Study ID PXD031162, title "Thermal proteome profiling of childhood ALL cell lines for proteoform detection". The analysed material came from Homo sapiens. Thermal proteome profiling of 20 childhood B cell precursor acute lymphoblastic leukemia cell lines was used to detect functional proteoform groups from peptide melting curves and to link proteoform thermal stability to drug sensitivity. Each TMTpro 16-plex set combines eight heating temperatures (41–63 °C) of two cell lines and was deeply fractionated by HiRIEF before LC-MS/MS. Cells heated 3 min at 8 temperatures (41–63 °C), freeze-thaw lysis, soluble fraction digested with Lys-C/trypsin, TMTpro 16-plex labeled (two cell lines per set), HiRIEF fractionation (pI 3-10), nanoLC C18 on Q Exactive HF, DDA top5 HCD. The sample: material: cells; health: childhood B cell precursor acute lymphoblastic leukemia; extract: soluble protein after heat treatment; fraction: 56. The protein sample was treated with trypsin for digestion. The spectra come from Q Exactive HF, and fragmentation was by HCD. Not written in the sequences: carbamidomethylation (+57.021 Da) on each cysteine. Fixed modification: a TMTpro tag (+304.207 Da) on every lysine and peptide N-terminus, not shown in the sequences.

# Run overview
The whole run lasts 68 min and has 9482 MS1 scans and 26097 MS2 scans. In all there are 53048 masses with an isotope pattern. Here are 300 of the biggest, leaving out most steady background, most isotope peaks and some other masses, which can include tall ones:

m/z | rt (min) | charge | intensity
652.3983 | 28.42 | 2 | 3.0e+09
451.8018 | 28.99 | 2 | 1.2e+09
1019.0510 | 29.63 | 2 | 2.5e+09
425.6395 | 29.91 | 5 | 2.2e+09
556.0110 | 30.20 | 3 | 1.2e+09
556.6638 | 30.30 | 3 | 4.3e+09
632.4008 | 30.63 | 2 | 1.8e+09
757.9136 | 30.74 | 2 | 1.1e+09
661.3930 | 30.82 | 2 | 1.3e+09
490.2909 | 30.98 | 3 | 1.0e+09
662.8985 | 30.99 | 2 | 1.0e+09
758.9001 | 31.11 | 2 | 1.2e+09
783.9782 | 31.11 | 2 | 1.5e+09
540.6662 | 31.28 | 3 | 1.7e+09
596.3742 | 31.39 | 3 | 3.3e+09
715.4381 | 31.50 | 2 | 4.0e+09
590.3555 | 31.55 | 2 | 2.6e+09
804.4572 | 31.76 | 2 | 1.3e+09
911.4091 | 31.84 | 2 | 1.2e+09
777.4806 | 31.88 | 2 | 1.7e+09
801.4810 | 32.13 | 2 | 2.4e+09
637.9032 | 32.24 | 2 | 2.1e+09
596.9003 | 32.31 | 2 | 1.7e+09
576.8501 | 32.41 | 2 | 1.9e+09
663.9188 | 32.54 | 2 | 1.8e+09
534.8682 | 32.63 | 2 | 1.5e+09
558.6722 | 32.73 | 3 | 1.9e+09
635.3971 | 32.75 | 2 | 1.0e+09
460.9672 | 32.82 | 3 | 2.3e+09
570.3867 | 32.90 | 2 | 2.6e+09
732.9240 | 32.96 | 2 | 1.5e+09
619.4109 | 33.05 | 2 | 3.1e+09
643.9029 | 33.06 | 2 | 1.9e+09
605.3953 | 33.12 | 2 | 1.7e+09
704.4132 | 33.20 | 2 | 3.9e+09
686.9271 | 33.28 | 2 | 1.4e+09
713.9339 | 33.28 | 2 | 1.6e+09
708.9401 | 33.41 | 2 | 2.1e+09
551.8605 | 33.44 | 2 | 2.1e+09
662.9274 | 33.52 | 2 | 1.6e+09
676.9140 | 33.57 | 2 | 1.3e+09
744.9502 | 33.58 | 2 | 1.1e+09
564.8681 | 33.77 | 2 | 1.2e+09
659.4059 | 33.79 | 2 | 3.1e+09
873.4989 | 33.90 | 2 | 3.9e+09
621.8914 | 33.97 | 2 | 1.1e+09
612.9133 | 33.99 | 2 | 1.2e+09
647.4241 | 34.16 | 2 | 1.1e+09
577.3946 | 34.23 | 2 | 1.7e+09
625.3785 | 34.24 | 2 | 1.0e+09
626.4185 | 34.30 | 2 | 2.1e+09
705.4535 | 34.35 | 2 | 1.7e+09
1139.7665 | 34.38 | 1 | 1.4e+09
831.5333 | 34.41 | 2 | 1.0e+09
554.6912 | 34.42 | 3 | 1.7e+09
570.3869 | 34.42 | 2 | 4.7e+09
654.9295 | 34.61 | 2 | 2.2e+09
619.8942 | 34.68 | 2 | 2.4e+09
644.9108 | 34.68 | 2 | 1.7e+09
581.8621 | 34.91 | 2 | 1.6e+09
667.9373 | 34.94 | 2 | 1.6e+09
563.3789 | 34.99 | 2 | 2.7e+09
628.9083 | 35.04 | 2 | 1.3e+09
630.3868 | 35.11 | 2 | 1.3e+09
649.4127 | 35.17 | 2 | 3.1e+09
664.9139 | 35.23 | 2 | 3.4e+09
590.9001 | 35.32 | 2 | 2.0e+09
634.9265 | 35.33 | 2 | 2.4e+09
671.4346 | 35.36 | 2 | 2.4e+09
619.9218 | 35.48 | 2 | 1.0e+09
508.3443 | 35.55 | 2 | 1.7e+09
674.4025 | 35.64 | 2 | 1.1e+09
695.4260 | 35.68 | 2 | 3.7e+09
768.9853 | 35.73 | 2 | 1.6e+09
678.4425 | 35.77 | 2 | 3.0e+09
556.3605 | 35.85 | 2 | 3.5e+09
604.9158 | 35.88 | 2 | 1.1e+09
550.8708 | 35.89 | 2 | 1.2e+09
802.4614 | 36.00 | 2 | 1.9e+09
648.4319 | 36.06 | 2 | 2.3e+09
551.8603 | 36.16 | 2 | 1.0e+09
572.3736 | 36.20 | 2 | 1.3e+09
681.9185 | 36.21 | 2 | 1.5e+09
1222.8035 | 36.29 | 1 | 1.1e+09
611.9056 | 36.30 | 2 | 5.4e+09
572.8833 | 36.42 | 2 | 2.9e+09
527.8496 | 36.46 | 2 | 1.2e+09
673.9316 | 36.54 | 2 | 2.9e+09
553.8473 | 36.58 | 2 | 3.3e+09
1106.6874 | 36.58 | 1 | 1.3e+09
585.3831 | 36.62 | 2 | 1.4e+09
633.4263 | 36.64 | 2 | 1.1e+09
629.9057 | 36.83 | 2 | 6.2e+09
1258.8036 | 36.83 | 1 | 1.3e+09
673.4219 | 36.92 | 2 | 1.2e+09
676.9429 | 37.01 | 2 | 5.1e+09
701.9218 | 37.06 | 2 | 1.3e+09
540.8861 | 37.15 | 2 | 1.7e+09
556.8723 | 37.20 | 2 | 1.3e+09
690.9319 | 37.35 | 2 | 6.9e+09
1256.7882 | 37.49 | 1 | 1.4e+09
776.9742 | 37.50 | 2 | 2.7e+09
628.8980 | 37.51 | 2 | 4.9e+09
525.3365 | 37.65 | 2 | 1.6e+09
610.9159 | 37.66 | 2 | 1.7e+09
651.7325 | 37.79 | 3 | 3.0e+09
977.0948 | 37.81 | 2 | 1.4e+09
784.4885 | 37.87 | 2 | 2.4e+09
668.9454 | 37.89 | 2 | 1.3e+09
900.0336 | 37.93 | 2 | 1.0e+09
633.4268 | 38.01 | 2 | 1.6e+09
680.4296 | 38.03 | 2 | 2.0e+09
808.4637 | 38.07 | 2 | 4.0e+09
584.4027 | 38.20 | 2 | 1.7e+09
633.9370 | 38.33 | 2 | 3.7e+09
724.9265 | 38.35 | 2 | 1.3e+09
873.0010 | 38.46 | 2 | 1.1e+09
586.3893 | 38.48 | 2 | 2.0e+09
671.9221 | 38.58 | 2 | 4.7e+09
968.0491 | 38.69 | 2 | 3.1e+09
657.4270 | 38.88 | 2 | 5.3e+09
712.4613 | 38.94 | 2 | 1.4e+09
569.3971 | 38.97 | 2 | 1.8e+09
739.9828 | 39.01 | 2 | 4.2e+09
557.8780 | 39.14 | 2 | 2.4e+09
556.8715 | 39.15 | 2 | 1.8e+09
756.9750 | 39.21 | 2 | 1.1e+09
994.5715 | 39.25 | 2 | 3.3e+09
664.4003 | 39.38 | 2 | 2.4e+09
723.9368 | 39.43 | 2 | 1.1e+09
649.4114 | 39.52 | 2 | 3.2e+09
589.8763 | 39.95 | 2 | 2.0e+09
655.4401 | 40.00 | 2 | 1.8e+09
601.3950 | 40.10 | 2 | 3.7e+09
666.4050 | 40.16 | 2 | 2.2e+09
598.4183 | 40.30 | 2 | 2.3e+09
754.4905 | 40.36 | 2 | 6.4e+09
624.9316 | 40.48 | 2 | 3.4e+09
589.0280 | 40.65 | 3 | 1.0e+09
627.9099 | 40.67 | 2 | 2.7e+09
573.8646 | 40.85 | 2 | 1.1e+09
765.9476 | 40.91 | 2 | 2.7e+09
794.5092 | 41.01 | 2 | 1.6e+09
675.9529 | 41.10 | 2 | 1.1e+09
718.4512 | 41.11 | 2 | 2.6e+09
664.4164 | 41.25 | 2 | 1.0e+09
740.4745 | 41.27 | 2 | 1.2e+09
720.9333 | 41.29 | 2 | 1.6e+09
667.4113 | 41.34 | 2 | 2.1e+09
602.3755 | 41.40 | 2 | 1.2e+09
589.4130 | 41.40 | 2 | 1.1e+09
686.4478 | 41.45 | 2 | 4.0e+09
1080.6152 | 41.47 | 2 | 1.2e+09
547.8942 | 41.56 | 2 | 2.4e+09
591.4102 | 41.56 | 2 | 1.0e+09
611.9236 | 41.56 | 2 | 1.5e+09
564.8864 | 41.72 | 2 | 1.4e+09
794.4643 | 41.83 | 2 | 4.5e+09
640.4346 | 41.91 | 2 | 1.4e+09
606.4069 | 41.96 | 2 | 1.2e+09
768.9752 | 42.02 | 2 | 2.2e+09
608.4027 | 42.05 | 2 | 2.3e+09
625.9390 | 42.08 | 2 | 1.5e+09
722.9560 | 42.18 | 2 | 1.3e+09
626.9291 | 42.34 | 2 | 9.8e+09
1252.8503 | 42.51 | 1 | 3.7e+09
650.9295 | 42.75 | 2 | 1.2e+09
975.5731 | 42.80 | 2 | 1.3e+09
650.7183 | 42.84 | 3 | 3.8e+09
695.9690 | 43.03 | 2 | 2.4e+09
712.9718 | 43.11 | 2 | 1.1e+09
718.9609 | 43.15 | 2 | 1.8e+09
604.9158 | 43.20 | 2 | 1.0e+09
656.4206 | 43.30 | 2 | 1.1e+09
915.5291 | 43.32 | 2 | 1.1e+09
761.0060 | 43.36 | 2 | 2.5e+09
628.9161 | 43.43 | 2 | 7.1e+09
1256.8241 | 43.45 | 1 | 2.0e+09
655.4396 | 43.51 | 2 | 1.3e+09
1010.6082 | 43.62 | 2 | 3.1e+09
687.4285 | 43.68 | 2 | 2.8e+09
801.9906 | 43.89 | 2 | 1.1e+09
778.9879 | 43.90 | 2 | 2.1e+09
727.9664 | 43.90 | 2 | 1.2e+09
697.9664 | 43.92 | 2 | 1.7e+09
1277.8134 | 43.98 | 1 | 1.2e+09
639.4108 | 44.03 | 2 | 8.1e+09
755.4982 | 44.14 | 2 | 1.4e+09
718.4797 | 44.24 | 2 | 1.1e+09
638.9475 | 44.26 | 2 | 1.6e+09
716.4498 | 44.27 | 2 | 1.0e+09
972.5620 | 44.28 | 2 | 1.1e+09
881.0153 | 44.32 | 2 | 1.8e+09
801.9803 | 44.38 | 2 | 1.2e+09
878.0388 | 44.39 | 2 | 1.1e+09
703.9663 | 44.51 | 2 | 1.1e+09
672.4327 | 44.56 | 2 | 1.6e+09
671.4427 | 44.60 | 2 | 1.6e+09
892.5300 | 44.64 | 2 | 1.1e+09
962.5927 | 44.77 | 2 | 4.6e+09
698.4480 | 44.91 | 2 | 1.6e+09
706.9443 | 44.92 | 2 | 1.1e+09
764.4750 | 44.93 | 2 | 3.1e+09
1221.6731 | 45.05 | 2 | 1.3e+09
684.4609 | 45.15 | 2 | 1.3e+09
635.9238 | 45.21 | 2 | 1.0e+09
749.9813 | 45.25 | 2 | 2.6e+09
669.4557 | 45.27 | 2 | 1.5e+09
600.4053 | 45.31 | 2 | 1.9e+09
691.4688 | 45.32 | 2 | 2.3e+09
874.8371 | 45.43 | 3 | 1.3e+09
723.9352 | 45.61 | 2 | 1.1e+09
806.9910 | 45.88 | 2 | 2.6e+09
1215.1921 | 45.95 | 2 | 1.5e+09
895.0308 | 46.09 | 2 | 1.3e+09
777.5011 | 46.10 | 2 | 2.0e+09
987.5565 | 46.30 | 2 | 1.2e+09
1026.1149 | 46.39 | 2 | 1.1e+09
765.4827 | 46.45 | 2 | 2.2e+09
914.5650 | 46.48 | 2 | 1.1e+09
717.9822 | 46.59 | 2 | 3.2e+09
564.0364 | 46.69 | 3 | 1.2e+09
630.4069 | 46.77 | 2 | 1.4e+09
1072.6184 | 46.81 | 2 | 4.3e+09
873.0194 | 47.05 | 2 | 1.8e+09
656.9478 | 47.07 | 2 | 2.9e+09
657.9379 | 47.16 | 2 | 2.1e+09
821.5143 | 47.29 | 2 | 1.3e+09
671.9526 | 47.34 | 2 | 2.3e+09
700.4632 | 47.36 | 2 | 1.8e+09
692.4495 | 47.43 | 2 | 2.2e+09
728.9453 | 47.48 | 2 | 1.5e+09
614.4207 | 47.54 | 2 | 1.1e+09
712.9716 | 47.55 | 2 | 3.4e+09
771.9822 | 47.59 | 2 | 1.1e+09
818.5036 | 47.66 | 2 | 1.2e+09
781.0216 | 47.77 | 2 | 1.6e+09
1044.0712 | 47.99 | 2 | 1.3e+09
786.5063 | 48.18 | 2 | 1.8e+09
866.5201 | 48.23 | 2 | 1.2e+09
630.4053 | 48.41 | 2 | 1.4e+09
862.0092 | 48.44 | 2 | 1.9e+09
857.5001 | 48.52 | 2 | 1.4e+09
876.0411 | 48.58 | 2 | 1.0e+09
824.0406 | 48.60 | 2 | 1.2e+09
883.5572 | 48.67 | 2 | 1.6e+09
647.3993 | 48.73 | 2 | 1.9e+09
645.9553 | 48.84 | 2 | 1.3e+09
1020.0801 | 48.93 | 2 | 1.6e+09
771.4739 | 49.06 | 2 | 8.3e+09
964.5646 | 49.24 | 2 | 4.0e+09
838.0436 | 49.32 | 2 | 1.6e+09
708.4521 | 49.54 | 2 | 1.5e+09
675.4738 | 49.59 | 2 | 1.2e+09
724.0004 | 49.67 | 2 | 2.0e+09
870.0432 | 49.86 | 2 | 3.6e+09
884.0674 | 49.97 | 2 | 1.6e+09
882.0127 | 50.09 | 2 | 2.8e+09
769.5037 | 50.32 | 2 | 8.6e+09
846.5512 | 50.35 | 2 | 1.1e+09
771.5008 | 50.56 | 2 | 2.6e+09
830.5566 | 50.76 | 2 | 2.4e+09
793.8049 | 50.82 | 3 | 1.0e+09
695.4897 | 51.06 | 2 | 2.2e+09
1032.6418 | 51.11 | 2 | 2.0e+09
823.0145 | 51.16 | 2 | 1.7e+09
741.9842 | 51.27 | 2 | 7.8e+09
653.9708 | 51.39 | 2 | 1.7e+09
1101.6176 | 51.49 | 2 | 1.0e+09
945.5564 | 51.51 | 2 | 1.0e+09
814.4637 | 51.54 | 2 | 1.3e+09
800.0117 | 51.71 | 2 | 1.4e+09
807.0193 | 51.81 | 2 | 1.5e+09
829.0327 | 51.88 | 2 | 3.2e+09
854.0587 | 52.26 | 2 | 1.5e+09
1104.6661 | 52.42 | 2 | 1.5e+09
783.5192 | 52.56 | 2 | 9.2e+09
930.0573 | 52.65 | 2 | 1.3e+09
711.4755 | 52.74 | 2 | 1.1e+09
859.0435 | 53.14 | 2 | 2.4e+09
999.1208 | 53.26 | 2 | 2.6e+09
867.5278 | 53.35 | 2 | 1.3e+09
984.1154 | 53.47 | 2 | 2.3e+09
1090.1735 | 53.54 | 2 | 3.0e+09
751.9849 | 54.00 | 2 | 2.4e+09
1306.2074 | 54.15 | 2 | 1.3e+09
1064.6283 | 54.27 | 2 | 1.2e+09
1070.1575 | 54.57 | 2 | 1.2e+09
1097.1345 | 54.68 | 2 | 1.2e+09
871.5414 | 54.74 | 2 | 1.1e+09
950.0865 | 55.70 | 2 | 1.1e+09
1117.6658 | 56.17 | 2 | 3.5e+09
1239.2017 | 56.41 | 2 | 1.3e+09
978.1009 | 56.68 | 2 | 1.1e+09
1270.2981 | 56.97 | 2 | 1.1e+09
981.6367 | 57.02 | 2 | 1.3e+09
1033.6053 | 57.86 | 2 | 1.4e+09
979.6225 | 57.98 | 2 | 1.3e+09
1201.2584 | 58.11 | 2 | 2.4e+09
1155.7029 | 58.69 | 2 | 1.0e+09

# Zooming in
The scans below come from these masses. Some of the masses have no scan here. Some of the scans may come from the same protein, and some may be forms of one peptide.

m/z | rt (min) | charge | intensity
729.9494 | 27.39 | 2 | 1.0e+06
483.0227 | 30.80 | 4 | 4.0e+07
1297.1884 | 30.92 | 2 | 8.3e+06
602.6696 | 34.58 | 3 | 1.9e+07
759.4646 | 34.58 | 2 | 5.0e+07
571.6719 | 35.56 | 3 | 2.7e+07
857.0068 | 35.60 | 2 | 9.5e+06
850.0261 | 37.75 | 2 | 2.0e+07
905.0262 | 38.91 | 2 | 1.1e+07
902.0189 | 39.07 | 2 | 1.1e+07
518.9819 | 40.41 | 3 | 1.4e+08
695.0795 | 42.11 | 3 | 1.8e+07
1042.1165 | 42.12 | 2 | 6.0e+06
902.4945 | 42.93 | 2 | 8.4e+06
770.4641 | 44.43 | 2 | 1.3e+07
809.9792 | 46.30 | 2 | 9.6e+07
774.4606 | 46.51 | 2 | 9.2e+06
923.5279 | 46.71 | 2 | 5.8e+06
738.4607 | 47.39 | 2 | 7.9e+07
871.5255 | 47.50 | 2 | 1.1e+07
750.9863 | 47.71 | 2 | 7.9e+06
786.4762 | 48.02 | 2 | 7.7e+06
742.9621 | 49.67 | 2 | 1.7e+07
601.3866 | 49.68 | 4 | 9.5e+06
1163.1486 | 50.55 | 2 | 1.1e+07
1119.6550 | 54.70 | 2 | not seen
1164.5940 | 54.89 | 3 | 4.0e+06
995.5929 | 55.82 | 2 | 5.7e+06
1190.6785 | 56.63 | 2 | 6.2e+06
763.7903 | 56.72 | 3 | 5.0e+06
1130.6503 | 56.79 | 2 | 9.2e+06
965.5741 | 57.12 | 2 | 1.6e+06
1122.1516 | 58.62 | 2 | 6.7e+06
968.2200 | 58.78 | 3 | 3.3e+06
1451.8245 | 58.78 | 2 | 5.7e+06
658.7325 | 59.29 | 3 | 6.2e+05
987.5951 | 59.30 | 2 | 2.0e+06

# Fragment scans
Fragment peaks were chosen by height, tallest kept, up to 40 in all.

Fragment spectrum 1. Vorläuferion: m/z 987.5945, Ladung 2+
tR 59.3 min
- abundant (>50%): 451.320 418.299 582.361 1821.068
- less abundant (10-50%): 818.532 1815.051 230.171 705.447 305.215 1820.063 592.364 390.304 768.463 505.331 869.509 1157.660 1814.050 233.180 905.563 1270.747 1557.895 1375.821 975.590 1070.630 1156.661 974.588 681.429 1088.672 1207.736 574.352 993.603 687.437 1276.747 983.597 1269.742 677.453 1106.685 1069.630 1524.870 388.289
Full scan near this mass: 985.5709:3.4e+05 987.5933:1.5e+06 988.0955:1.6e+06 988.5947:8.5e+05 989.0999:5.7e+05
Identified fragments: y1 +K (451.320), y2 +M (582.361), y3 +V (681.429), y4 +S (768.463), y5 +T (869.509), y7 +SL (1069.630), y8 +S (1156.661), y9 +L (1269.742), b1 +I (418.299), b2 +S (505.331), b3 +S (592.364), b4 +I (705.447), b5 +L (818.532), b6 +S (905.563), b3-H2O (574.352), b4-H2O (687.437), b7-H2O (974.588), a1 (390.304), a4 (677.453), tag ion (305.215), b7-H2O M+1 (975.590)
Putative IDs:
#1 ISSILSSLTSVMK (0.99)

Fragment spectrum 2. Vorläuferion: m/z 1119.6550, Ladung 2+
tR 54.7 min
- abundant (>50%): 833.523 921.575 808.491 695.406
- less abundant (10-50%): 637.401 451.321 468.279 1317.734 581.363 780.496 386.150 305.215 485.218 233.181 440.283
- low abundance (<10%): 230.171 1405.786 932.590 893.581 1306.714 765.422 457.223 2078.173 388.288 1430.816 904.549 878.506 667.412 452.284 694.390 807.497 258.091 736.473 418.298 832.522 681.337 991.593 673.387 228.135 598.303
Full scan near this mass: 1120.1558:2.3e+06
Identified fragments: y1 +K (451.321), y2 +W (637.401), y3 +V (736.473), y4 +P (833.523), y5 +V (932.590), y8 +PCQ (1317.734), y9 +L (1430.816), b1 +Y (468.279), b2 +L (581.363), b3 +N (695.406), b4 +I (808.491), b5 +L (921.575), b8 +PCQ (1306.714), b9 +V (1405.786), b5-NH3 (904.549), a1 (440.283), a3 (667.412), a4 (780.496), a5 (893.581), internal-LN (228.135), internal-PC (258.091), internal-PCQ (386.150), internal-PCQV (485.218), internal-PCQVPV (681.337), tag ion (305.215)
Putative IDs:
#1 YLNILPCQVPVWK (0.99)

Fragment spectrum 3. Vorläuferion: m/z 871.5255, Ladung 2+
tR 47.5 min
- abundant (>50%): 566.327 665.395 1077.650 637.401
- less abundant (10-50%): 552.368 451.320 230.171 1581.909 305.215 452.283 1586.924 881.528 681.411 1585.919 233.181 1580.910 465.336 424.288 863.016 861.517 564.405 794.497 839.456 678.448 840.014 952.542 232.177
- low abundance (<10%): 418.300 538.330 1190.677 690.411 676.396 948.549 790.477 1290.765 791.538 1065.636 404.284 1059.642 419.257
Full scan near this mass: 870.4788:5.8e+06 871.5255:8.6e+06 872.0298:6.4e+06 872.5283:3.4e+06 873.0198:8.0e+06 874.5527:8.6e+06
Identified fragments: nothing assigned
Putative IDs: no confident match

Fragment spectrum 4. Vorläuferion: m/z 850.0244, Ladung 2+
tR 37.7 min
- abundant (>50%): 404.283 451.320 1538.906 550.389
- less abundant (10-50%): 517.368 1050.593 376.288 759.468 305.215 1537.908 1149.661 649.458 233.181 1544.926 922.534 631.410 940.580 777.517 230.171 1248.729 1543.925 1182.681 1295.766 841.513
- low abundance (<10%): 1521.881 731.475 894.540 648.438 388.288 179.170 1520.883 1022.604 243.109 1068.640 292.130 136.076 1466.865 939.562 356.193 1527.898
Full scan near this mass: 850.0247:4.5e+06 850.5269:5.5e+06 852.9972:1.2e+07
Identified fragments: y1 +K (451.320), y2 +V (550.389), y3 +V (649.458), y4 +Q (777.517), y5 +Y (940.580), y6 +Q (1068.640), y7 +N (1182.681), y8 +I (1295.766), b1 +V (404.283), b2 +I (517.368), b3 +N (631.410), b4 +Q (759.468), b5 +Y (922.534), b6 +Q (1050.593), b7 +V (1149.661), b8 +V (1248.729), a1 (376.288), a4 (731.475), a5 (894.540), a6 (1022.604), precursor-NH3²⁺ (841.513), internal-NQ (243.109), internal-QY (292.130), internal-INQ (356.193), imm(Y) (136.076), tag ion (305.215)
Putative IDs:
#1 VINQYQVVK (0.99)

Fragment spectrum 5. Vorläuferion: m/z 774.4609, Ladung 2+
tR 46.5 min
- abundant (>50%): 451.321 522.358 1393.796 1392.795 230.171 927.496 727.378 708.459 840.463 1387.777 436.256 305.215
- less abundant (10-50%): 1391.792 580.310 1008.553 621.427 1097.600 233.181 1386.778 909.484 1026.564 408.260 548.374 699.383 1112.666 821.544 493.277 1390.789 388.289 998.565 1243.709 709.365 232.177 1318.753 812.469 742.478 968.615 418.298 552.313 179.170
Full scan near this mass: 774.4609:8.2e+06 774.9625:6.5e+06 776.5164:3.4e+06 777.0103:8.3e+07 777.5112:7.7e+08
Identified fragments: y1 +K (451.321), y2 +A (522.358), y3 +V (621.427), y4 +S (708.459), y5 +L (821.544), y6 +F (968.615), y8 +GS (1112.666), b1 +M (436.256), b2 +G (493.277), b3 +S (580.310), b4 +F (727.378), b5 +L (840.463), b6 +S (927.496), b7 +V (1026.564), b8 +A (1097.600), b4-H2O (709.365), b6-H2O (909.484), b7-H2O (1008.553), a1 (408.260), a3 (552.313), a4 (699.383), a5 (812.469), a7 (998.565), tag ion (305.215)
Putative IDs:
#1 MGSFLSVAK (0.99)

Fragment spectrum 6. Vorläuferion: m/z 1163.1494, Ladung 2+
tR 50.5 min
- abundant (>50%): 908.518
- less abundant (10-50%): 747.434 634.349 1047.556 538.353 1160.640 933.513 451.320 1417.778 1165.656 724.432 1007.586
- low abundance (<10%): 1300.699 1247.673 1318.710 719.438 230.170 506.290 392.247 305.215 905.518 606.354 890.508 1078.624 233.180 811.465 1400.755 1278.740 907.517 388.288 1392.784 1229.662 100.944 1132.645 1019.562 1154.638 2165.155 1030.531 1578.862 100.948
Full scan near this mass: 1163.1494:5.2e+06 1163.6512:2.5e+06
Identified fragments: y1 +K (451.320), y2 +S (538.353), y3 +W (724.432), y4 +S (811.465), y5 +P (908.518), y6 +V (1007.586), y7 +A (1078.624), y8 +S (1165.656), y9 +I (1278.740), y10 +N (1392.784), y11 +W (1578.862), b1 +S (392.247), b2 +N (506.290), b3 +Q (634.349), b4 +L (747.434), b5 +W (933.513), b6 +N (1047.556), b7 +I (1160.640), b8 +S (1247.673), b9 +A (1318.710), b10 +V (1417.778), y5-H2O (890.508), b6-NH3 (1030.531), b8-H2O (1229.662), b9-H2O (1300.699), b10-NH3 (1400.755), a3 (606.354), a4 (719.438), a5 (905.518), a6 (1019.562), a7 (1132.645), precursor-NH3²⁺ (1154.638), tag ion (305.215)
Putative IDs:
#1 SNQLWNISAVPSWSK (0.99)

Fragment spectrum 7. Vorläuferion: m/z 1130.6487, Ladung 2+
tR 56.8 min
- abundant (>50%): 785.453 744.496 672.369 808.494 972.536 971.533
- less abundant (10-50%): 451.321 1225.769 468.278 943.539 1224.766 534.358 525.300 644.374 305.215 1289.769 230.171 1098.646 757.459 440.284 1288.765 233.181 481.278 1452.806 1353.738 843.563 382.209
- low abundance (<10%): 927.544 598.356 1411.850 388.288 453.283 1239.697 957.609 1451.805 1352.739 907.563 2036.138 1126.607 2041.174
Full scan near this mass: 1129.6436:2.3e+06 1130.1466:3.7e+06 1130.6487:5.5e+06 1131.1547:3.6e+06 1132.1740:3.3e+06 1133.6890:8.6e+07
Identified fragments: y1 +K (451.321), y2 +M(ox) (598.356), y4 +PL (808.494), y5 +V (907.563), y9 (1288.765), b1 +Y (468.278), b2 +G (525.300), b3 +F (672.369), b4 +L (785.453), b5 +W (971.533), b9 (1352.739), b10 +V (1451.805), y2-CH4SO (534.358), y4-CH4SO (744.496), y5-CH4SO (843.563), y6-CH4SO (957.609), y9-CH4SO (1224.766), a1 (440.284), a3 (644.374), a4 (757.459), a5 (943.539), internal-PGLN (382.209), internal-PGLNV (481.278), tag ion (305.215), b5 M+1 (972.536), y9-CH4SO M+1 (1225.769), y9 M+1 (1289.769), b9 M+1 (1353.738), b10 M+1 (1452.806)
Putative IDs:
#1 YGFLWPGLNVPLM(ox)K as its M+1 isotope (0.99)

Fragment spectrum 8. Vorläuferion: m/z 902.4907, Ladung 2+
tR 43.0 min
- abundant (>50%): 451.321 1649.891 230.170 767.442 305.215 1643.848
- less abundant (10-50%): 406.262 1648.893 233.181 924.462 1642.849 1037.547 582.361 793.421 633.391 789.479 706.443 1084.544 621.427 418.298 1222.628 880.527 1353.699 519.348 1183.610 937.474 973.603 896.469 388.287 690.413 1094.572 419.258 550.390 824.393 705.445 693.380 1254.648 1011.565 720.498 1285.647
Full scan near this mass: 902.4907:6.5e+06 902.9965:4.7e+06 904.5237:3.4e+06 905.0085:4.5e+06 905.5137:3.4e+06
Identified fragments: y1 +K (451.321), y2 +M (582.361), y4 +GQ (767.442), y5 +I (880.527), y6 +M (1011.565), y8 +NC (1285.647), b1 +T (406.262), b2 +L (519.348), b3 +N (633.391), b4 +C (793.421), b5 +M (924.462), b6 +I (1037.547), b7 +G (1094.572), b8 +Q (1222.628), a5 (896.469), tag ion (305.215)
Putative IDs:
#1 TLNCMIGQMK (0.99)

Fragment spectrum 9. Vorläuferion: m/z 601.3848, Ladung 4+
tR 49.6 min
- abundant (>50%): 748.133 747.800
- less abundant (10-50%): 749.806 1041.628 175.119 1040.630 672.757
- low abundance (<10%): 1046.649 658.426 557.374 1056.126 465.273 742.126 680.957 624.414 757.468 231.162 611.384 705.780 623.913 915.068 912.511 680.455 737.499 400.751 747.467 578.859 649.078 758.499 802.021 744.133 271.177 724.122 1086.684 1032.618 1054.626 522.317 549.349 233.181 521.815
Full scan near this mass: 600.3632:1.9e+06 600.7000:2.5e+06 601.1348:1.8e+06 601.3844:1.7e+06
Identified fragments: y1 +R (175.119), y6 (658.426), y9²⁺ +GKV (623.913), y10²⁺ +L (680.455), b1²⁺ +R (231.162), b4²⁺ +IPE (400.751), b5²⁺ +E (465.273), b6²⁺ +I (521.815), y2-NH3 (271.177), b2-NH3 (557.374), b5-NH3 (912.511), b6²⁺ M+1 (522.317), y9²⁺ M+1 (624.414), y10²⁺ M+1 (680.957)
Putative IDs:
#1 RIPEEILGKVSIAVLR as its M+1 isotope (0.90)

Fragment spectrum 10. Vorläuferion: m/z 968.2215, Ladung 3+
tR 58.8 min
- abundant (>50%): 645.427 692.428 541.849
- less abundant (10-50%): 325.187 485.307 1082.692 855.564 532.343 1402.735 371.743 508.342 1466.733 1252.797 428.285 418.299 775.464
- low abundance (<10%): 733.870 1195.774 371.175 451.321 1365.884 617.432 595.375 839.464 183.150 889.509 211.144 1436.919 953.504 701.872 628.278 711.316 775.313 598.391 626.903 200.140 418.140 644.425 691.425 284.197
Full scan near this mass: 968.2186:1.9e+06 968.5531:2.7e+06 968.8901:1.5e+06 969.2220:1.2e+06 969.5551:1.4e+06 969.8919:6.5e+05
Identified fragments: y1 +K (451.321), y2 +G (508.342), y3 +S (595.375), y4 +P (692.428), y5 +M(ox) (839.464), y6 +N (953.504), y10 (1466.733), y10²⁺ (733.870), b1 +L (418.299), b2 +N (532.343), b3 +L (645.427), b5 +PI (855.564), b7 +NI (1082.692), b8 +I (1195.774), b9 +G (1252.797), b10 +L (1365.884), b11 +A (1436.919), y5-CH4SO (775.464), y6-CH4SO (889.509), y10-CH4SO (1402.735), y10-CH4SO²⁺ (701.872), a3 (617.432), internal-LP-CO (183.150), internal-LP (211.144), internal-IIG (284.197), internal-NLP (325.187), internal-PLC (371.175), internal-CE(me)N (418.140), internal-PLCE(me)N (628.278), internal-PLCE(me)NM(ox) (775.313)
Putative IDs:
#1 LNLPINIIGLAPLCE(me)NM(ox)PSGK (0.85)
#2 none of these (0.15)

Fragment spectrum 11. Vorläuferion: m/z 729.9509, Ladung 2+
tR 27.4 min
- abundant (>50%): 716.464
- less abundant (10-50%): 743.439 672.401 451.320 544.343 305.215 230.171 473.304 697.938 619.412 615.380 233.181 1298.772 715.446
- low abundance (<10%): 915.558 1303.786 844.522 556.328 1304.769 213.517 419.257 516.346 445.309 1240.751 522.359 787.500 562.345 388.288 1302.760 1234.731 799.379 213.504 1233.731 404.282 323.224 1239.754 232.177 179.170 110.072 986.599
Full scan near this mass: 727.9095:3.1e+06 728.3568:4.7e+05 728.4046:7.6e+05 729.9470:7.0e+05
Identified fragments: y1 +K (451.320), y2 +A (522.359), y3 +P (619.412), y4 +P (716.464), y5 +A (787.500), y6 +G (844.522), y7 +A (915.558), y8 +A (986.599), b2 +PA (473.304), b3 +A (544.343), b4 +A (615.380), b5 +G (672.401), b6 +A (743.439), a2 (445.309), a3 (516.346), a6 (715.446), tag ion (305.215)
Putative IDs:
#1 PAAAGAPPAK (0.99)

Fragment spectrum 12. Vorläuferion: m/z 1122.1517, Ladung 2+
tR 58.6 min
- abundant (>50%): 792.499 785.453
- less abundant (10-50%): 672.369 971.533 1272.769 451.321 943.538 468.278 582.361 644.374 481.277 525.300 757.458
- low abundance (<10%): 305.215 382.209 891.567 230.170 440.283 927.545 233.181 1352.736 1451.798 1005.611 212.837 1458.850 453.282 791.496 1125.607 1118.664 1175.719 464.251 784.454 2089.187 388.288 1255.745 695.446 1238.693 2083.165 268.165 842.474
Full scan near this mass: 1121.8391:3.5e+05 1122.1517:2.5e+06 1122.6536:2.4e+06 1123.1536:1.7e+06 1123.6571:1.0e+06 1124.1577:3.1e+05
Identified fragments: y1 +K (451.321), y2 +M (582.361), y3 +L (695.446), y4 +P (792.499), y5 +V (891.567), y6 +N (1005.611), y8 +GL (1175.719), y9 +P (1272.769), y10 +W (1458.850), b1 +Y (468.278), b2 +G (525.300), b3 +F (672.369), b4 +L (785.453), b5 +W (971.533), b7 +PG (1125.607), b8 +L (1238.693), b9 +N (1352.736), b10 +V (1451.798), y9-NH3 (1255.745), a1 (440.283), a3 (644.374), a4 (757.458), a5 (943.538), internal-PGL (268.165), internal-PGLN (382.209), internal-PGLNV (481.277), tag ion (305.215)
Putative IDs:
#1 YGFLWPGLNVPLMK (0.99)

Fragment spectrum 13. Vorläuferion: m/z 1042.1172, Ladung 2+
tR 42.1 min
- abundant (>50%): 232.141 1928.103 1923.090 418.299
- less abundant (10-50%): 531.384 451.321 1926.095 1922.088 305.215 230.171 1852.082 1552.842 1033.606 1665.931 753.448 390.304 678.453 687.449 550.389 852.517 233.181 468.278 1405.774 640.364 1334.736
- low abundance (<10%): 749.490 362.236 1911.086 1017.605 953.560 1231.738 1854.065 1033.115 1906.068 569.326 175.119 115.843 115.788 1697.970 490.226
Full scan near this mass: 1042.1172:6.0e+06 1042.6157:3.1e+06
Identified fragments: y1 +K (451.321), y2 +V (550.389), y3 +H (687.449), y6 +TTQ (1017.605), y8 +TL (1231.738), b1 +Y (468.278), b2 +T (569.326), b3 +A (640.364), b4 +L (753.448), b5 +V (852.517), b6 +T (953.560), precursor-H2O²⁺ (1033.115), precursor-NH3²⁺ (1033.606), tag ion (305.215)
Putative IDs:
#1 YTALVTLTTQHVK (0.90)

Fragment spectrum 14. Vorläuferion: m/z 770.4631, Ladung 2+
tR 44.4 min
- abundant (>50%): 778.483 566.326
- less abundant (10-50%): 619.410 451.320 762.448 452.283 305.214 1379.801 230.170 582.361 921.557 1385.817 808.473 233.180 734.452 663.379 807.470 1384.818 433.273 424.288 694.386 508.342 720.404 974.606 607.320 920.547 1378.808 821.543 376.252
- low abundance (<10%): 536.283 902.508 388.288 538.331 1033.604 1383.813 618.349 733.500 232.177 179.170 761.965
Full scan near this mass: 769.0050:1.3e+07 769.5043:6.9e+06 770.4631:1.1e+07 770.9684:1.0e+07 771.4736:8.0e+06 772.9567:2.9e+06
Identified fragments: y1 +K (451.320), y2 +M (582.361), y4 +PV (778.483), y6 +PV (974.606), b1 +F (452.283), b2 +N (566.326), b3 +P (663.379), b4 +V (762.448), a1 (424.288), a2 (538.331), a4 (734.452), tag ion (305.214)
Putative IDs:
#1 FNPVPVMK (0.99)

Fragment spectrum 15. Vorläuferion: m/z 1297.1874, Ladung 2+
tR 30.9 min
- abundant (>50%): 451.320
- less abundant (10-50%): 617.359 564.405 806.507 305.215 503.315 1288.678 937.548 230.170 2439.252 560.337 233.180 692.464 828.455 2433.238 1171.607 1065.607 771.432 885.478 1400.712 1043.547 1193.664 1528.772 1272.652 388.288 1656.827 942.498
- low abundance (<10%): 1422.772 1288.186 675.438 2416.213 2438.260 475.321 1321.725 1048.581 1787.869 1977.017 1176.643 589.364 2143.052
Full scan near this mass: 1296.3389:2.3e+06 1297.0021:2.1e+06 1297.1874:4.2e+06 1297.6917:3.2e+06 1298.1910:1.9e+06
Identified fragments: y1 +K (451.320), y2 +L (564.405), y3 +Q (692.464), y4 +N (806.507), y5 +M (937.548), y6 +Q (1065.607), y7 +Q (1193.664), y8 +Q (1321.725), y9 +T (1422.772), y16 (1977.017), b2 +PT (503.315), b3 +G (560.337), b4 +G (617.359), b6 +PG (771.432), b7 +G (828.455), b8 +G (885.478), b9 +G (942.498), b10 +T (1043.547), b11 +Q (1171.607), b12 +T (1272.652), b13 +Q (1400.712), b14 +Q (1528.772), b15 +Q (1656.827), b16 +M (1787.869), b19 +NQL (2143.052), y3-NH3 (675.438), y6-NH3 (1048.581), y7-NH3 (1176.643), a2 (475.321), a4 (589.364), precursor-H2O²⁺ (1288.186), precursor-NH3²⁺ (1288.678), tag ion (305.215)
Putative IDs:
#1 PTGGPGGGGTQTQQQMNQLK (0.99)

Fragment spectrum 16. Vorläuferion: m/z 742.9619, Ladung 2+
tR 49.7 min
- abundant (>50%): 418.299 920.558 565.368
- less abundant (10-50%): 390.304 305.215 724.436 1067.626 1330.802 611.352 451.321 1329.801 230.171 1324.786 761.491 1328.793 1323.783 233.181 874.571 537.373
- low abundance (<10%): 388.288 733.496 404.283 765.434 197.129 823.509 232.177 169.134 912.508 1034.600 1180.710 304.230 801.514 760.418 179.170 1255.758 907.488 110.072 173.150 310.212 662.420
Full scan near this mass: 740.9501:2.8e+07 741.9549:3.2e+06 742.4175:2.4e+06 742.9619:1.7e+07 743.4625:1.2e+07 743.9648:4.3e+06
Identified fragments: y1 +K (451.321), y2 +C (611.352), y3 +I (724.436), y4 +V (823.509), y5 +P (920.558), y6 +F (1067.626), b1 +L (418.299), b2 +F (565.368), b3 +P (662.420), b4 +V (761.491), b5 +I (874.571), b6 +C (1034.600), a1 (390.304), a2 (537.373), a4 (733.496), internal-PV-CO (169.134), internal-PV (197.129), internal-PVI (310.212), tag ion (305.215)
Putative IDs:
#1 LFPVICK (0.60)
#2 FLPVICK (0.15)
#3 none of these (0.25)
The peaks leave doubt about the order of one residue pair.

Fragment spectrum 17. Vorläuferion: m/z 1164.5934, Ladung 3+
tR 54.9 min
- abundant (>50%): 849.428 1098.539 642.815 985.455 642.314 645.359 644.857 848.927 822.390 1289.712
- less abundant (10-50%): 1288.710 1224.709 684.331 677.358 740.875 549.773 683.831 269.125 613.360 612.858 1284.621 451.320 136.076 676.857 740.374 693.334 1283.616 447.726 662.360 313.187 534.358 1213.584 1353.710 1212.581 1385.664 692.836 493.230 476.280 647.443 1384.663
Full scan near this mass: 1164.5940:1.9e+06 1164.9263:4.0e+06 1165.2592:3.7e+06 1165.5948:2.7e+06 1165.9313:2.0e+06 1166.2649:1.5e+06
Identified fragments: y1 +K (451.320), y8²⁺ (676.857), b2 +GN (476.280), b3 +W (662.360), b4 +C (822.390), b5 +Y (985.455), b6 +I (1098.539), b7 +N (1212.581), b8 +A (1283.616), b9 +T (1384.663), y2-CH4SO (534.358), y3-CH4SO (647.443), y8-CH4SO (1288.710), y8-CH4SO²⁺ (644.857), internal-LQA (313.187), imm(Y) (136.076), y8-CH4SO²⁺ M+1 (645.359), y8²⁺ M+1 (677.358), b7 M+1 (1213.584), b8 M+1 (1284.621), y8-CH4SO M+1 (1289.712), b9 M+1 (1385.664)
Putative IDs:
#1 GNWCYINATLQALVACPPM(ox)YHLM(ox)K (0.90)

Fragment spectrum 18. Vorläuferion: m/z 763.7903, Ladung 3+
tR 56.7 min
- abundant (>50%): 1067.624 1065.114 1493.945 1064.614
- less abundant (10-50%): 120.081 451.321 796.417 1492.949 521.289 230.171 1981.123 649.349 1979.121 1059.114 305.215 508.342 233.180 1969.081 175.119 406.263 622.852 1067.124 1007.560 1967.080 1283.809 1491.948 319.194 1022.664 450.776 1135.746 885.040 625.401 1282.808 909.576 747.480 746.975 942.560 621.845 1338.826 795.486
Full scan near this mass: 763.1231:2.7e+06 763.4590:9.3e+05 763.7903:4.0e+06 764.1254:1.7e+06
Identified fragments: y1 +R (175.119), y4 +MGK (795.486), y10 (1491.948), b1 +T (406.263), b2 +D (521.289), b3 +Q (649.349), b4 +F (796.417), imm(F) (120.081), tag ion (305.215), y10 M+1 (1492.949), y10 M+2 (1493.945)
Putative IDs:
#1 TDQFPLFLIIMGKR as its M+2 isotope (0.80)
#2 none of these (0.20)

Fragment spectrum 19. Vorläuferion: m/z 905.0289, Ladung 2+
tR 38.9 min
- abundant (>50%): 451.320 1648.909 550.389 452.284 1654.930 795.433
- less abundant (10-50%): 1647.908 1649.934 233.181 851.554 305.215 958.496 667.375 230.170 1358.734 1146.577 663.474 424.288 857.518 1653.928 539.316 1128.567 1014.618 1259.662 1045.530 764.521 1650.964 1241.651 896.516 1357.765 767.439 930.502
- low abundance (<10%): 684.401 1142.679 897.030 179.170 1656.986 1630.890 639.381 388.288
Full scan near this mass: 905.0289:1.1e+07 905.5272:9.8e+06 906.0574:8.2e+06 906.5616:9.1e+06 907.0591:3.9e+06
Identified fragments: y1 +K (451.320), y2 +V (550.389), y3 +I (663.474), y4 +T (764.521), y5 +S (851.554), y6 +Y (1014.618), y7 +Q (1142.679), y9 +SQ (1357.765), b1 +F (452.284), b2 +S (539.316), b3 +Q (667.375), b4 +Q (795.433), b5 +Y (958.496), b6 +S (1045.530), b7 +T (1146.577), b8 +I (1259.662), b9 +V (1358.734), b7-H2O (1128.567), b8-H2O (1241.651), a1 (424.288), a3 (639.381), a4 (767.439), a5 (930.502), precursor-NH3²⁺ (896.516), tag ion (305.215)
Putative IDs:
#1 FSQQYSTIVK (0.99)

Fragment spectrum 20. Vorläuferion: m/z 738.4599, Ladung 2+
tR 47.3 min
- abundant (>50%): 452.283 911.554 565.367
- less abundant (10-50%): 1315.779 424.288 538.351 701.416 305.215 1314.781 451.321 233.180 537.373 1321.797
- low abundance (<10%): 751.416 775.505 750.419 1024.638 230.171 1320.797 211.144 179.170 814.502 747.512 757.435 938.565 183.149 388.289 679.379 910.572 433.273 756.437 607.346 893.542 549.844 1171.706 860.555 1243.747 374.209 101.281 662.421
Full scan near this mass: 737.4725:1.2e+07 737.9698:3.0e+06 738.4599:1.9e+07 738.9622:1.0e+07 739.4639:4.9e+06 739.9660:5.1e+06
Identified fragments: y1 +K (451.321), y2 +S (538.351), y3 +Y (701.416), y4 +L (814.502), y5 +P (911.554), y6 +I (1024.638), b1 +F (452.283), b2 +I (565.367), b3 +P (662.421), b4 +L (775.505), b5 +Y (938.565), y5-H2O (893.542), a1 (424.288), a2 (537.373), a4 (747.512), a5 (910.572), internal-IP-CO (183.149), internal-IP (211.144), internal-PLY (374.209), tag ion (305.215)
Putative IDs:
#1 FIPLYSK (0.99)

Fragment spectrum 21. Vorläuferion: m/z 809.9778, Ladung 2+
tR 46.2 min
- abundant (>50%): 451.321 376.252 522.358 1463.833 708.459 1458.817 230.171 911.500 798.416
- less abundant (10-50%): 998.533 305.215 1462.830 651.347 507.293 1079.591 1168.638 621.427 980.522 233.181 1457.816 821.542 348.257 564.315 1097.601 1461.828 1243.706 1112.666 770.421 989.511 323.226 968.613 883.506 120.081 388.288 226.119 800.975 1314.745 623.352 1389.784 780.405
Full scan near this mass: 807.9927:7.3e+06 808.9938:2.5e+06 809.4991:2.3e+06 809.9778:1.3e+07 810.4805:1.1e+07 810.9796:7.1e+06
Compared with scan 5, this peptide measures about 71.03 Da heavier. The peaks in common include scan 5's y1, y2, y3, y4, y5, y6 and y8. Moved by the same mass: scan 5's b1 to 507.293 (b2 here), b2 to 564.315 (b3 here), b3 to 651.347 (b4 here), b4 to 798.416 (b5 here), b5 to 911.500 (b6 here).
Identified fragments: y1 +K (451.321), y2 +A (522.358), y3 +V (621.427), y4 +S (708.459), y5 +L (821.542), y6 +F (968.613), y8 +GS (1112.666), y9 +M (1243.706), b1 +A (376.252), b2 +M (507.293), b3 +G (564.315), b4 +S (651.347), b5 +F (798.416), b6 +L (911.500), b7 +S (998.533), b8 +V (1097.601), b9 +A (1168.638), b5-H2O (780.405), b7-H2O (980.522), b8-H2O (1079.591), a1 (348.257), a4 (623.352), a5 (770.421), a6 (883.506), precursor-H2O²⁺ (800.975), imm(F) (120.081), tag ion (305.215)
Putative IDs:
#1 AMGSFLSVAK (0.99)

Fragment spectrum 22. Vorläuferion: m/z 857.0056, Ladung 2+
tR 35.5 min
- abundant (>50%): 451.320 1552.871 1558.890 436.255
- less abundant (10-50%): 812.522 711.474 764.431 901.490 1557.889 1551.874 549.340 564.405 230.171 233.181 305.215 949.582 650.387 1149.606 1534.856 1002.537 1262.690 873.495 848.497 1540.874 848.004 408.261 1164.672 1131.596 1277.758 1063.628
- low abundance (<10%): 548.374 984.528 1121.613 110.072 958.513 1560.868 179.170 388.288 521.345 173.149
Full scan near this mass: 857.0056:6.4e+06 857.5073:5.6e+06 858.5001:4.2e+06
Identified fragments: y1 +K (451.320), y2 +I (564.405), y3 +F (711.474), y4 +T (812.522), y5 +H (949.582), y6 +N (1063.628), y7 +T (1164.672), y8 +L (1277.758), b1 +M (436.255), b2 +L (549.340), b3 +T (650.387), b4 +N (764.431), b5 +H (901.490), b6 +T (1002.537), b7 +F (1149.606), b8 +I (1262.690), b6-H2O (984.528), b7-H2O (1131.596), a1 (408.261), a2 (521.345), a5 (873.495), a7 (1121.613), precursor-H2O²⁺ (848.004), precursor-NH3²⁺ (848.497), imm(H) (110.072), tag ion (305.215)
Putative IDs:
#1 MLTNHTFIK (0.99)

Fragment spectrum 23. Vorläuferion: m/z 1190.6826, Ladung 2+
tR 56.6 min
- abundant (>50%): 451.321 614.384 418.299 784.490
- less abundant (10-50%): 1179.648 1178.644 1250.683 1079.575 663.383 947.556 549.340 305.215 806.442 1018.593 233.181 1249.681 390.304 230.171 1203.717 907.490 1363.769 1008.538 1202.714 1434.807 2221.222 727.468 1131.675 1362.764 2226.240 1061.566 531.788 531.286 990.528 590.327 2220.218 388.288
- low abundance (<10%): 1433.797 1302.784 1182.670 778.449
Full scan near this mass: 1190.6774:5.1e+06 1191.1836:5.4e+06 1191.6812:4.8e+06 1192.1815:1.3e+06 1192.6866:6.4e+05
Identified fragments: y1 +K (451.321), y2 +Y (614.384), y3 +I (727.468), y4 +G (784.490), y5 +Y (947.556), y6 +A (1018.593), y7 +L (1131.675), y8 +A (1202.714), b1 +L (418.299), b2 +M (549.340), b3 +N (663.383), b4 +E(me) (806.442), b5 +T (907.490), b6 +T (1008.538), b7 +A (1079.575), b8 +V (1178.644), b9 +A (1249.681), b10 +L (1362.764), b11 +A (1433.797), b6-H2O (990.528), b7-H2O (1061.566), a1 (390.304), a4 (778.449), tag ion (305.215), b8 M+1 (1179.648), y8 M+1 (1203.717), b9 M+1 (1250.683), b10 M+1 (1363.769)
Putative IDs:
#1 LMNE(me)TTAVALAYGIYK (0.90)

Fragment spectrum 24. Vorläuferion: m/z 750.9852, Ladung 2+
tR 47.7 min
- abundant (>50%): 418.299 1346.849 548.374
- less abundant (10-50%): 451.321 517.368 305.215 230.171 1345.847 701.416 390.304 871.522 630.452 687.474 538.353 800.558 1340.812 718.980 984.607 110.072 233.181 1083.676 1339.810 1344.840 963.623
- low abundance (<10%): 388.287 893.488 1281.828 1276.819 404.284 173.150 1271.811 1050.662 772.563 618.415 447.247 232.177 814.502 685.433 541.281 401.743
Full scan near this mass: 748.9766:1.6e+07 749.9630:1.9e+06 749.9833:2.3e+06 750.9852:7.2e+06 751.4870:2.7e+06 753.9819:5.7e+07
Identified fragments: y1 +K (451.321), y2 +S (538.353), y3 +Y (701.416), y4 +I (814.502), y5 +G (871.522), y6 +L (984.607), y7 +V (1083.676), b1 +L (418.299), b2 +V (517.368), b3 +L (630.452), b4 +G (687.474), b5 +I (800.558), b6 +Y (963.623), b7 +S (1050.662), a1 (390.304), a5 (772.563), tag ion (305.215)
Putative IDs:
#1 LVLGIYSK (0.99)

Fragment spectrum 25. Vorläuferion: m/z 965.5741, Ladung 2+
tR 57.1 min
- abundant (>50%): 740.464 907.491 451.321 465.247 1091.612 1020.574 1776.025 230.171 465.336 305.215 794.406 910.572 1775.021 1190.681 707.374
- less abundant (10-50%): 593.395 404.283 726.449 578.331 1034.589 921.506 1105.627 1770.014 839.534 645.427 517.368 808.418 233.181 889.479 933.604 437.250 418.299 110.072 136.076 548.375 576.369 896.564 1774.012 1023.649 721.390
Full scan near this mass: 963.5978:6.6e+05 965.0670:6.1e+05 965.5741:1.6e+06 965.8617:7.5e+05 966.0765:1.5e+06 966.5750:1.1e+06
Identified fragments: nothing assigned
Putative IDs: no peptide assigned

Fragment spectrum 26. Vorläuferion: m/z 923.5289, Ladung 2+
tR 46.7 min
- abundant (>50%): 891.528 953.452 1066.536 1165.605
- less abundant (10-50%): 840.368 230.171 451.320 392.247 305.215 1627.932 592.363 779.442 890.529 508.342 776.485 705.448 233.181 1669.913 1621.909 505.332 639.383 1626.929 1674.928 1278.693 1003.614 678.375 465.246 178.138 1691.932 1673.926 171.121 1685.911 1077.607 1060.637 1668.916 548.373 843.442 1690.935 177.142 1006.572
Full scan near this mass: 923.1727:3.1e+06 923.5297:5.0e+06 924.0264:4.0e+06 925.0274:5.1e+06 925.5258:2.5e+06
Identified fragments: y1 +K (451.320), y2 +G (508.342), y3 +M (639.383), y5 +GM(ox) (843.442), b1 +S (392.247), b2 +L (505.332), b3 +S (592.363), b4 +L (705.448), b5 +A (776.485), b6 +N (890.529), b7 +L (1003.614), b8 +G (1060.637), y5-CH4SO (779.442), y7-CH4SO (1006.572), y8-CH4SO (1077.607), precursor-CH4SO²⁺ (891.528), tag ion (305.215)
Putative IDs:
#1 SLSLANLGM(ox)MGK (0.98)

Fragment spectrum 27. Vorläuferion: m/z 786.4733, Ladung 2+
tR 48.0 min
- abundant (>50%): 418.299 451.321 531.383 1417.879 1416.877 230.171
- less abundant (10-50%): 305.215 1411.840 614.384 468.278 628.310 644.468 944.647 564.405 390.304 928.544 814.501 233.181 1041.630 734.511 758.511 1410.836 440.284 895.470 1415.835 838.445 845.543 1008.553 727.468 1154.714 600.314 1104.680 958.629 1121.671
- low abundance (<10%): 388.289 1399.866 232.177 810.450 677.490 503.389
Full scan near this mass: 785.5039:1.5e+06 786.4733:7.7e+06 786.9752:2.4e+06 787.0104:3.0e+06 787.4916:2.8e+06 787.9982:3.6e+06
Identified fragments: y1 +K (451.321), y2 +L (564.405), y3 +L (677.490), y4 +G (734.511), y6 +PL (944.647), y7 +C (1104.680), b1 +Y (468.278), b2 +C (628.310), b4 +PL (838.445), b5 +G (895.470), b6 +L (1008.553), a1 (440.284), a2 (600.314), a4 (810.450), tag ion (305.215)
Putative IDs:
#1 YCPLGLLK (0.90)

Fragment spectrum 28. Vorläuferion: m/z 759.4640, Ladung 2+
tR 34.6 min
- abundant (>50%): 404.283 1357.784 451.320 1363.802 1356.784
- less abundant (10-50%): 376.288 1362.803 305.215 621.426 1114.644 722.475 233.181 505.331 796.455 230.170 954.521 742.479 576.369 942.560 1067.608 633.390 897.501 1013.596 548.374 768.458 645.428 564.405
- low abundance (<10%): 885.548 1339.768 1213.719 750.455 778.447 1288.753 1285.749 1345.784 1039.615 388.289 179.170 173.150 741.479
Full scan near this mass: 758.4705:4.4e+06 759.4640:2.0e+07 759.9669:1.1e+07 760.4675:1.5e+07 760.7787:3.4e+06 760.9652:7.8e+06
Identified fragments: y1 +K (451.320), y2 +I (564.405), y3 +G (621.426), y4 +T (722.475), y6 +GY (942.560), y7 +A (1013.596), y8 +T (1114.644), b1 +V (404.283), b2 +T (505.331), b3 +A (576.369), b4 +G (633.390), b5 +Y (796.455), b6 +T (897.501), b7 +G (954.521), b8 +I (1067.608), b5-H2O (778.447), a1 (376.288), a3 (548.374), a5 (768.458), a8 (1039.615), precursor-H2O²⁺ (750.455), tag ion (305.215)
Putative IDs:
#1 VTAGYTGIK (0.99)

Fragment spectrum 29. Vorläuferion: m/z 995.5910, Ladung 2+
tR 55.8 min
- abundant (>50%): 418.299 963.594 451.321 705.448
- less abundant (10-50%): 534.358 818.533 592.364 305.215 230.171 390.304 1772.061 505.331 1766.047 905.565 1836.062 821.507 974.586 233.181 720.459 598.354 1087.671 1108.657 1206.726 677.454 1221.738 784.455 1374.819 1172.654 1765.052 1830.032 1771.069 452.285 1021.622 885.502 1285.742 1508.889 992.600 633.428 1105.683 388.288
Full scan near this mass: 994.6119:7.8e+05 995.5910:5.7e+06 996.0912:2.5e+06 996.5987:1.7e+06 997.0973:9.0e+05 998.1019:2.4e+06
Relative to scan 1, the neutral mass is about 15.99 Da heavier. Recurring here: scan 1's b1, b2, b3, b4, b5, b6 and y1. Moved by the same mass: that scan's y2 to 598.354, y4 to 784.455, y5 to 885.502, y8 to 1172.654, y9 to 1285.742.
Identified fragments: y1 +K (451.321), y2 +M(ox) (598.354), y4 +SV (784.455), y5 +T (885.502), y8 +SSL (1172.654), y9 +L (1285.742), b1 +I (418.299), b2 +S (505.331), b3 +S (592.364), b4 +I (705.448), b5 +L (818.533), b6 +S (905.565), b7 +S (992.600), b8 +L (1105.683), b9 +T (1206.726), y2-CH4SO (534.358), y3-CH4SO (633.428), y4-CH4SO (720.459), y5-CH4SO (821.507), y7-CH4SO (1021.622), y8-CH4SO (1108.657), y9-CH4SO (1221.738), y12-CH4SO (1508.889), b7-H2O (974.586), b8-H2O (1087.671), b11-H2O (1374.819), a1 (390.304), a4 (677.454), precursor-CH4SO²⁺ (963.594), tag ion (305.215)
Putative IDs:
#1 ISSILSSLTSVM(ox)K (0.99)

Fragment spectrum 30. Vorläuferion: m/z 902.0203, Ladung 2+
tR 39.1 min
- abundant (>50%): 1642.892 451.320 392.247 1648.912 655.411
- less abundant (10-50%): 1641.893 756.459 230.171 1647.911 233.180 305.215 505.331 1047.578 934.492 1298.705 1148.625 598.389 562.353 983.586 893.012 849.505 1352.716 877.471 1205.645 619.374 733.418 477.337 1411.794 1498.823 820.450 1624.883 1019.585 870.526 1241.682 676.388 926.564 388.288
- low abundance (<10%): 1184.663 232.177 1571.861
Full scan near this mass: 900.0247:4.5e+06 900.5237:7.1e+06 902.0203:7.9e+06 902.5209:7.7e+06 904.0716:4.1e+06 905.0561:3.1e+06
Identified fragments: y1 +K (451.320), y2 +F (598.389), y3 +G (655.411), y4 +T (756.459), y6 +GL (926.564), y7 +G (983.586), y10 +GGS (1184.663), y11 +G (1241.682), y12 +G (1298.705), y13 +L (1411.794), b1 +S (392.247), b2 +L (505.331), b3 +G (562.353), b4 +G (619.374), b6 +GG (733.418), b7 +S (820.450), b8 +G (877.471), b9 +G (934.492), b10 +L (1047.578), b11 +T (1148.625), b12 +G (1205.645), b13 +F (1352.716), a2 (477.337), a10 (1019.585), precursor-H2O²⁺ (893.012), tag ion (305.215)
Putative IDs:
#1 SLGGGGSGGLTGFK (0.99)

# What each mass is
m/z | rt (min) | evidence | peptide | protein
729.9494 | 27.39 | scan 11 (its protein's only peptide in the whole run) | PAAAGAPPAK | MYL6B (rests on one peptide)
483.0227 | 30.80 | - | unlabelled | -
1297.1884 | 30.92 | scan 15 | PTGGPGGGGTQTQQQMNQLK | DDX6
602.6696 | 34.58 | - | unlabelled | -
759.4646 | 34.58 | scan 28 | VTAGYTGIK | MACF1
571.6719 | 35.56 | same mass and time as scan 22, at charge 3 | MLTNHTFIK | MAP2K2
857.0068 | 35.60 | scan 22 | MLTNHTFIK | MAP2K2
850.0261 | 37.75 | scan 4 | VINQYQVVK | USP10
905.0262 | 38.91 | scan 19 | FSQQYSTIVK | MACF1
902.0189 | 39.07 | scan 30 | SLGGGGSGGLTGFK | RPRD2
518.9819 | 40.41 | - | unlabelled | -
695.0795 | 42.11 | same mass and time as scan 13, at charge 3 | YTALVTLTTQHVK | MACF1
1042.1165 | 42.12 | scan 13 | YTALVTLTTQHVK | MACF1
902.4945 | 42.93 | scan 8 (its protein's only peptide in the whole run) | TLNCMIGQMK | EXOC5 (rests on one peptide)
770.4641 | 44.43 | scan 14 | FNPVPVMK | HADH
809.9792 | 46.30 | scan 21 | AMGSFLSVAK | LAP3
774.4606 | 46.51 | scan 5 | MGSFLSVAK | LAP3
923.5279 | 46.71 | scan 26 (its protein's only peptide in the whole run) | SLSLANLGM(ox)MGK | FBXL18 (rests on one peptide)
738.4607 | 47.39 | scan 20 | FIPLYSK | USP10
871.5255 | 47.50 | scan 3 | unlabelled | -
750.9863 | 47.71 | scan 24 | LVLGIYSK | LAP3
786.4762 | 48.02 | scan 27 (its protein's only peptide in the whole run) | YCPLGLLK | CRIM1 (rests on one peptide)
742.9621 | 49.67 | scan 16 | LFPVICK (uncertain) | -
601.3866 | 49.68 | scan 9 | RIPEEILGKVSIAVLR as its M+1 isotope | MAP2K2
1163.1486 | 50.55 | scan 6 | SNQLWNISAVPSWSK | PTPA
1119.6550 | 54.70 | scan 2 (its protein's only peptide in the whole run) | YLNILPCQVPVWK | WDR59 (rests on one peptide)
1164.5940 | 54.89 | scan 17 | GNWCYINATLQALVACPPM(ox)YHLM(ox)K | USP10
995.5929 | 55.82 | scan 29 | ISSILSSLTSVM(ox)K | RPRD2
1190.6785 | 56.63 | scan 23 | LMNE(me)TTAVALAYGIYK | HSPA4 (or a close relative)
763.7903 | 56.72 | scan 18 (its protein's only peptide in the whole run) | TDQFPLFLIIMGKR as its M+2 isotope (uncertain) | FAF1, if the peptide is right (rests on one peptide)
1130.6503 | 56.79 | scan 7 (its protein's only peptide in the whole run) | YGFLWPGLNVPLM(ox)K as its M+1 isotope | MRPS5 (rests on one peptide)
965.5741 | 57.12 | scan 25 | unlabelled | -
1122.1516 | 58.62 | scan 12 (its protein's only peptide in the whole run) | YGFLWPGLNVPLMK | MRPS5 (rests on one peptide)
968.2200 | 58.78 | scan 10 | LNLPINIIGLAPLCE(me)NM(ox)PSGK | LAP3
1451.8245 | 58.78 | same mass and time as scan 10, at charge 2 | LNLPINIIGLAPLCE(me)NM(ox)PSGK | LAP3
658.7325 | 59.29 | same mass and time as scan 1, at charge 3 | ISSILSSLTSVMK | RPRD2
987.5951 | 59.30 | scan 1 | ISSILSSLTSVMK | RPRD2

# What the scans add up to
- Scans 1, 29 and 30: 2 peptides of Regulation of nuclear pre-mRNA domain-containing protein 2 (RPRD2, Q5VT52). These scans cover residues 456-468 and 1150-1163 of its 1461 residues.
- Scans 4, 17 and 20: 3 peptides of Ubiquitin carboxyl-terminal hydrolase 10 (USP10, Q14694). These scans cover residues 421-451 and 772-780 of its 798 residues.
- Scans 5, 10, 21 and 24: 4 peptides of Cytosol aminopeptidase (LAP3, P28838). These scans cover residues 36-43, 244-253 and 322-342 of its 519 residues.
- Scans 9 and 22: 2 peptides of Dual specificity mitogen-activated protein kinase kinase 2 (MAP2K2, P36507). These scans cover residues 164-179 and 362-370 of its 400 residues.
- Scans 13, 19 and 28: 3 peptides of Microtubule-actin cross-linking factor 1, isoforms 1/2/3/4/5 (MACF1, Q9UPN3). These scans cover residues 207-215, 1339-1348 and 1392-1404 of its 7388 residues.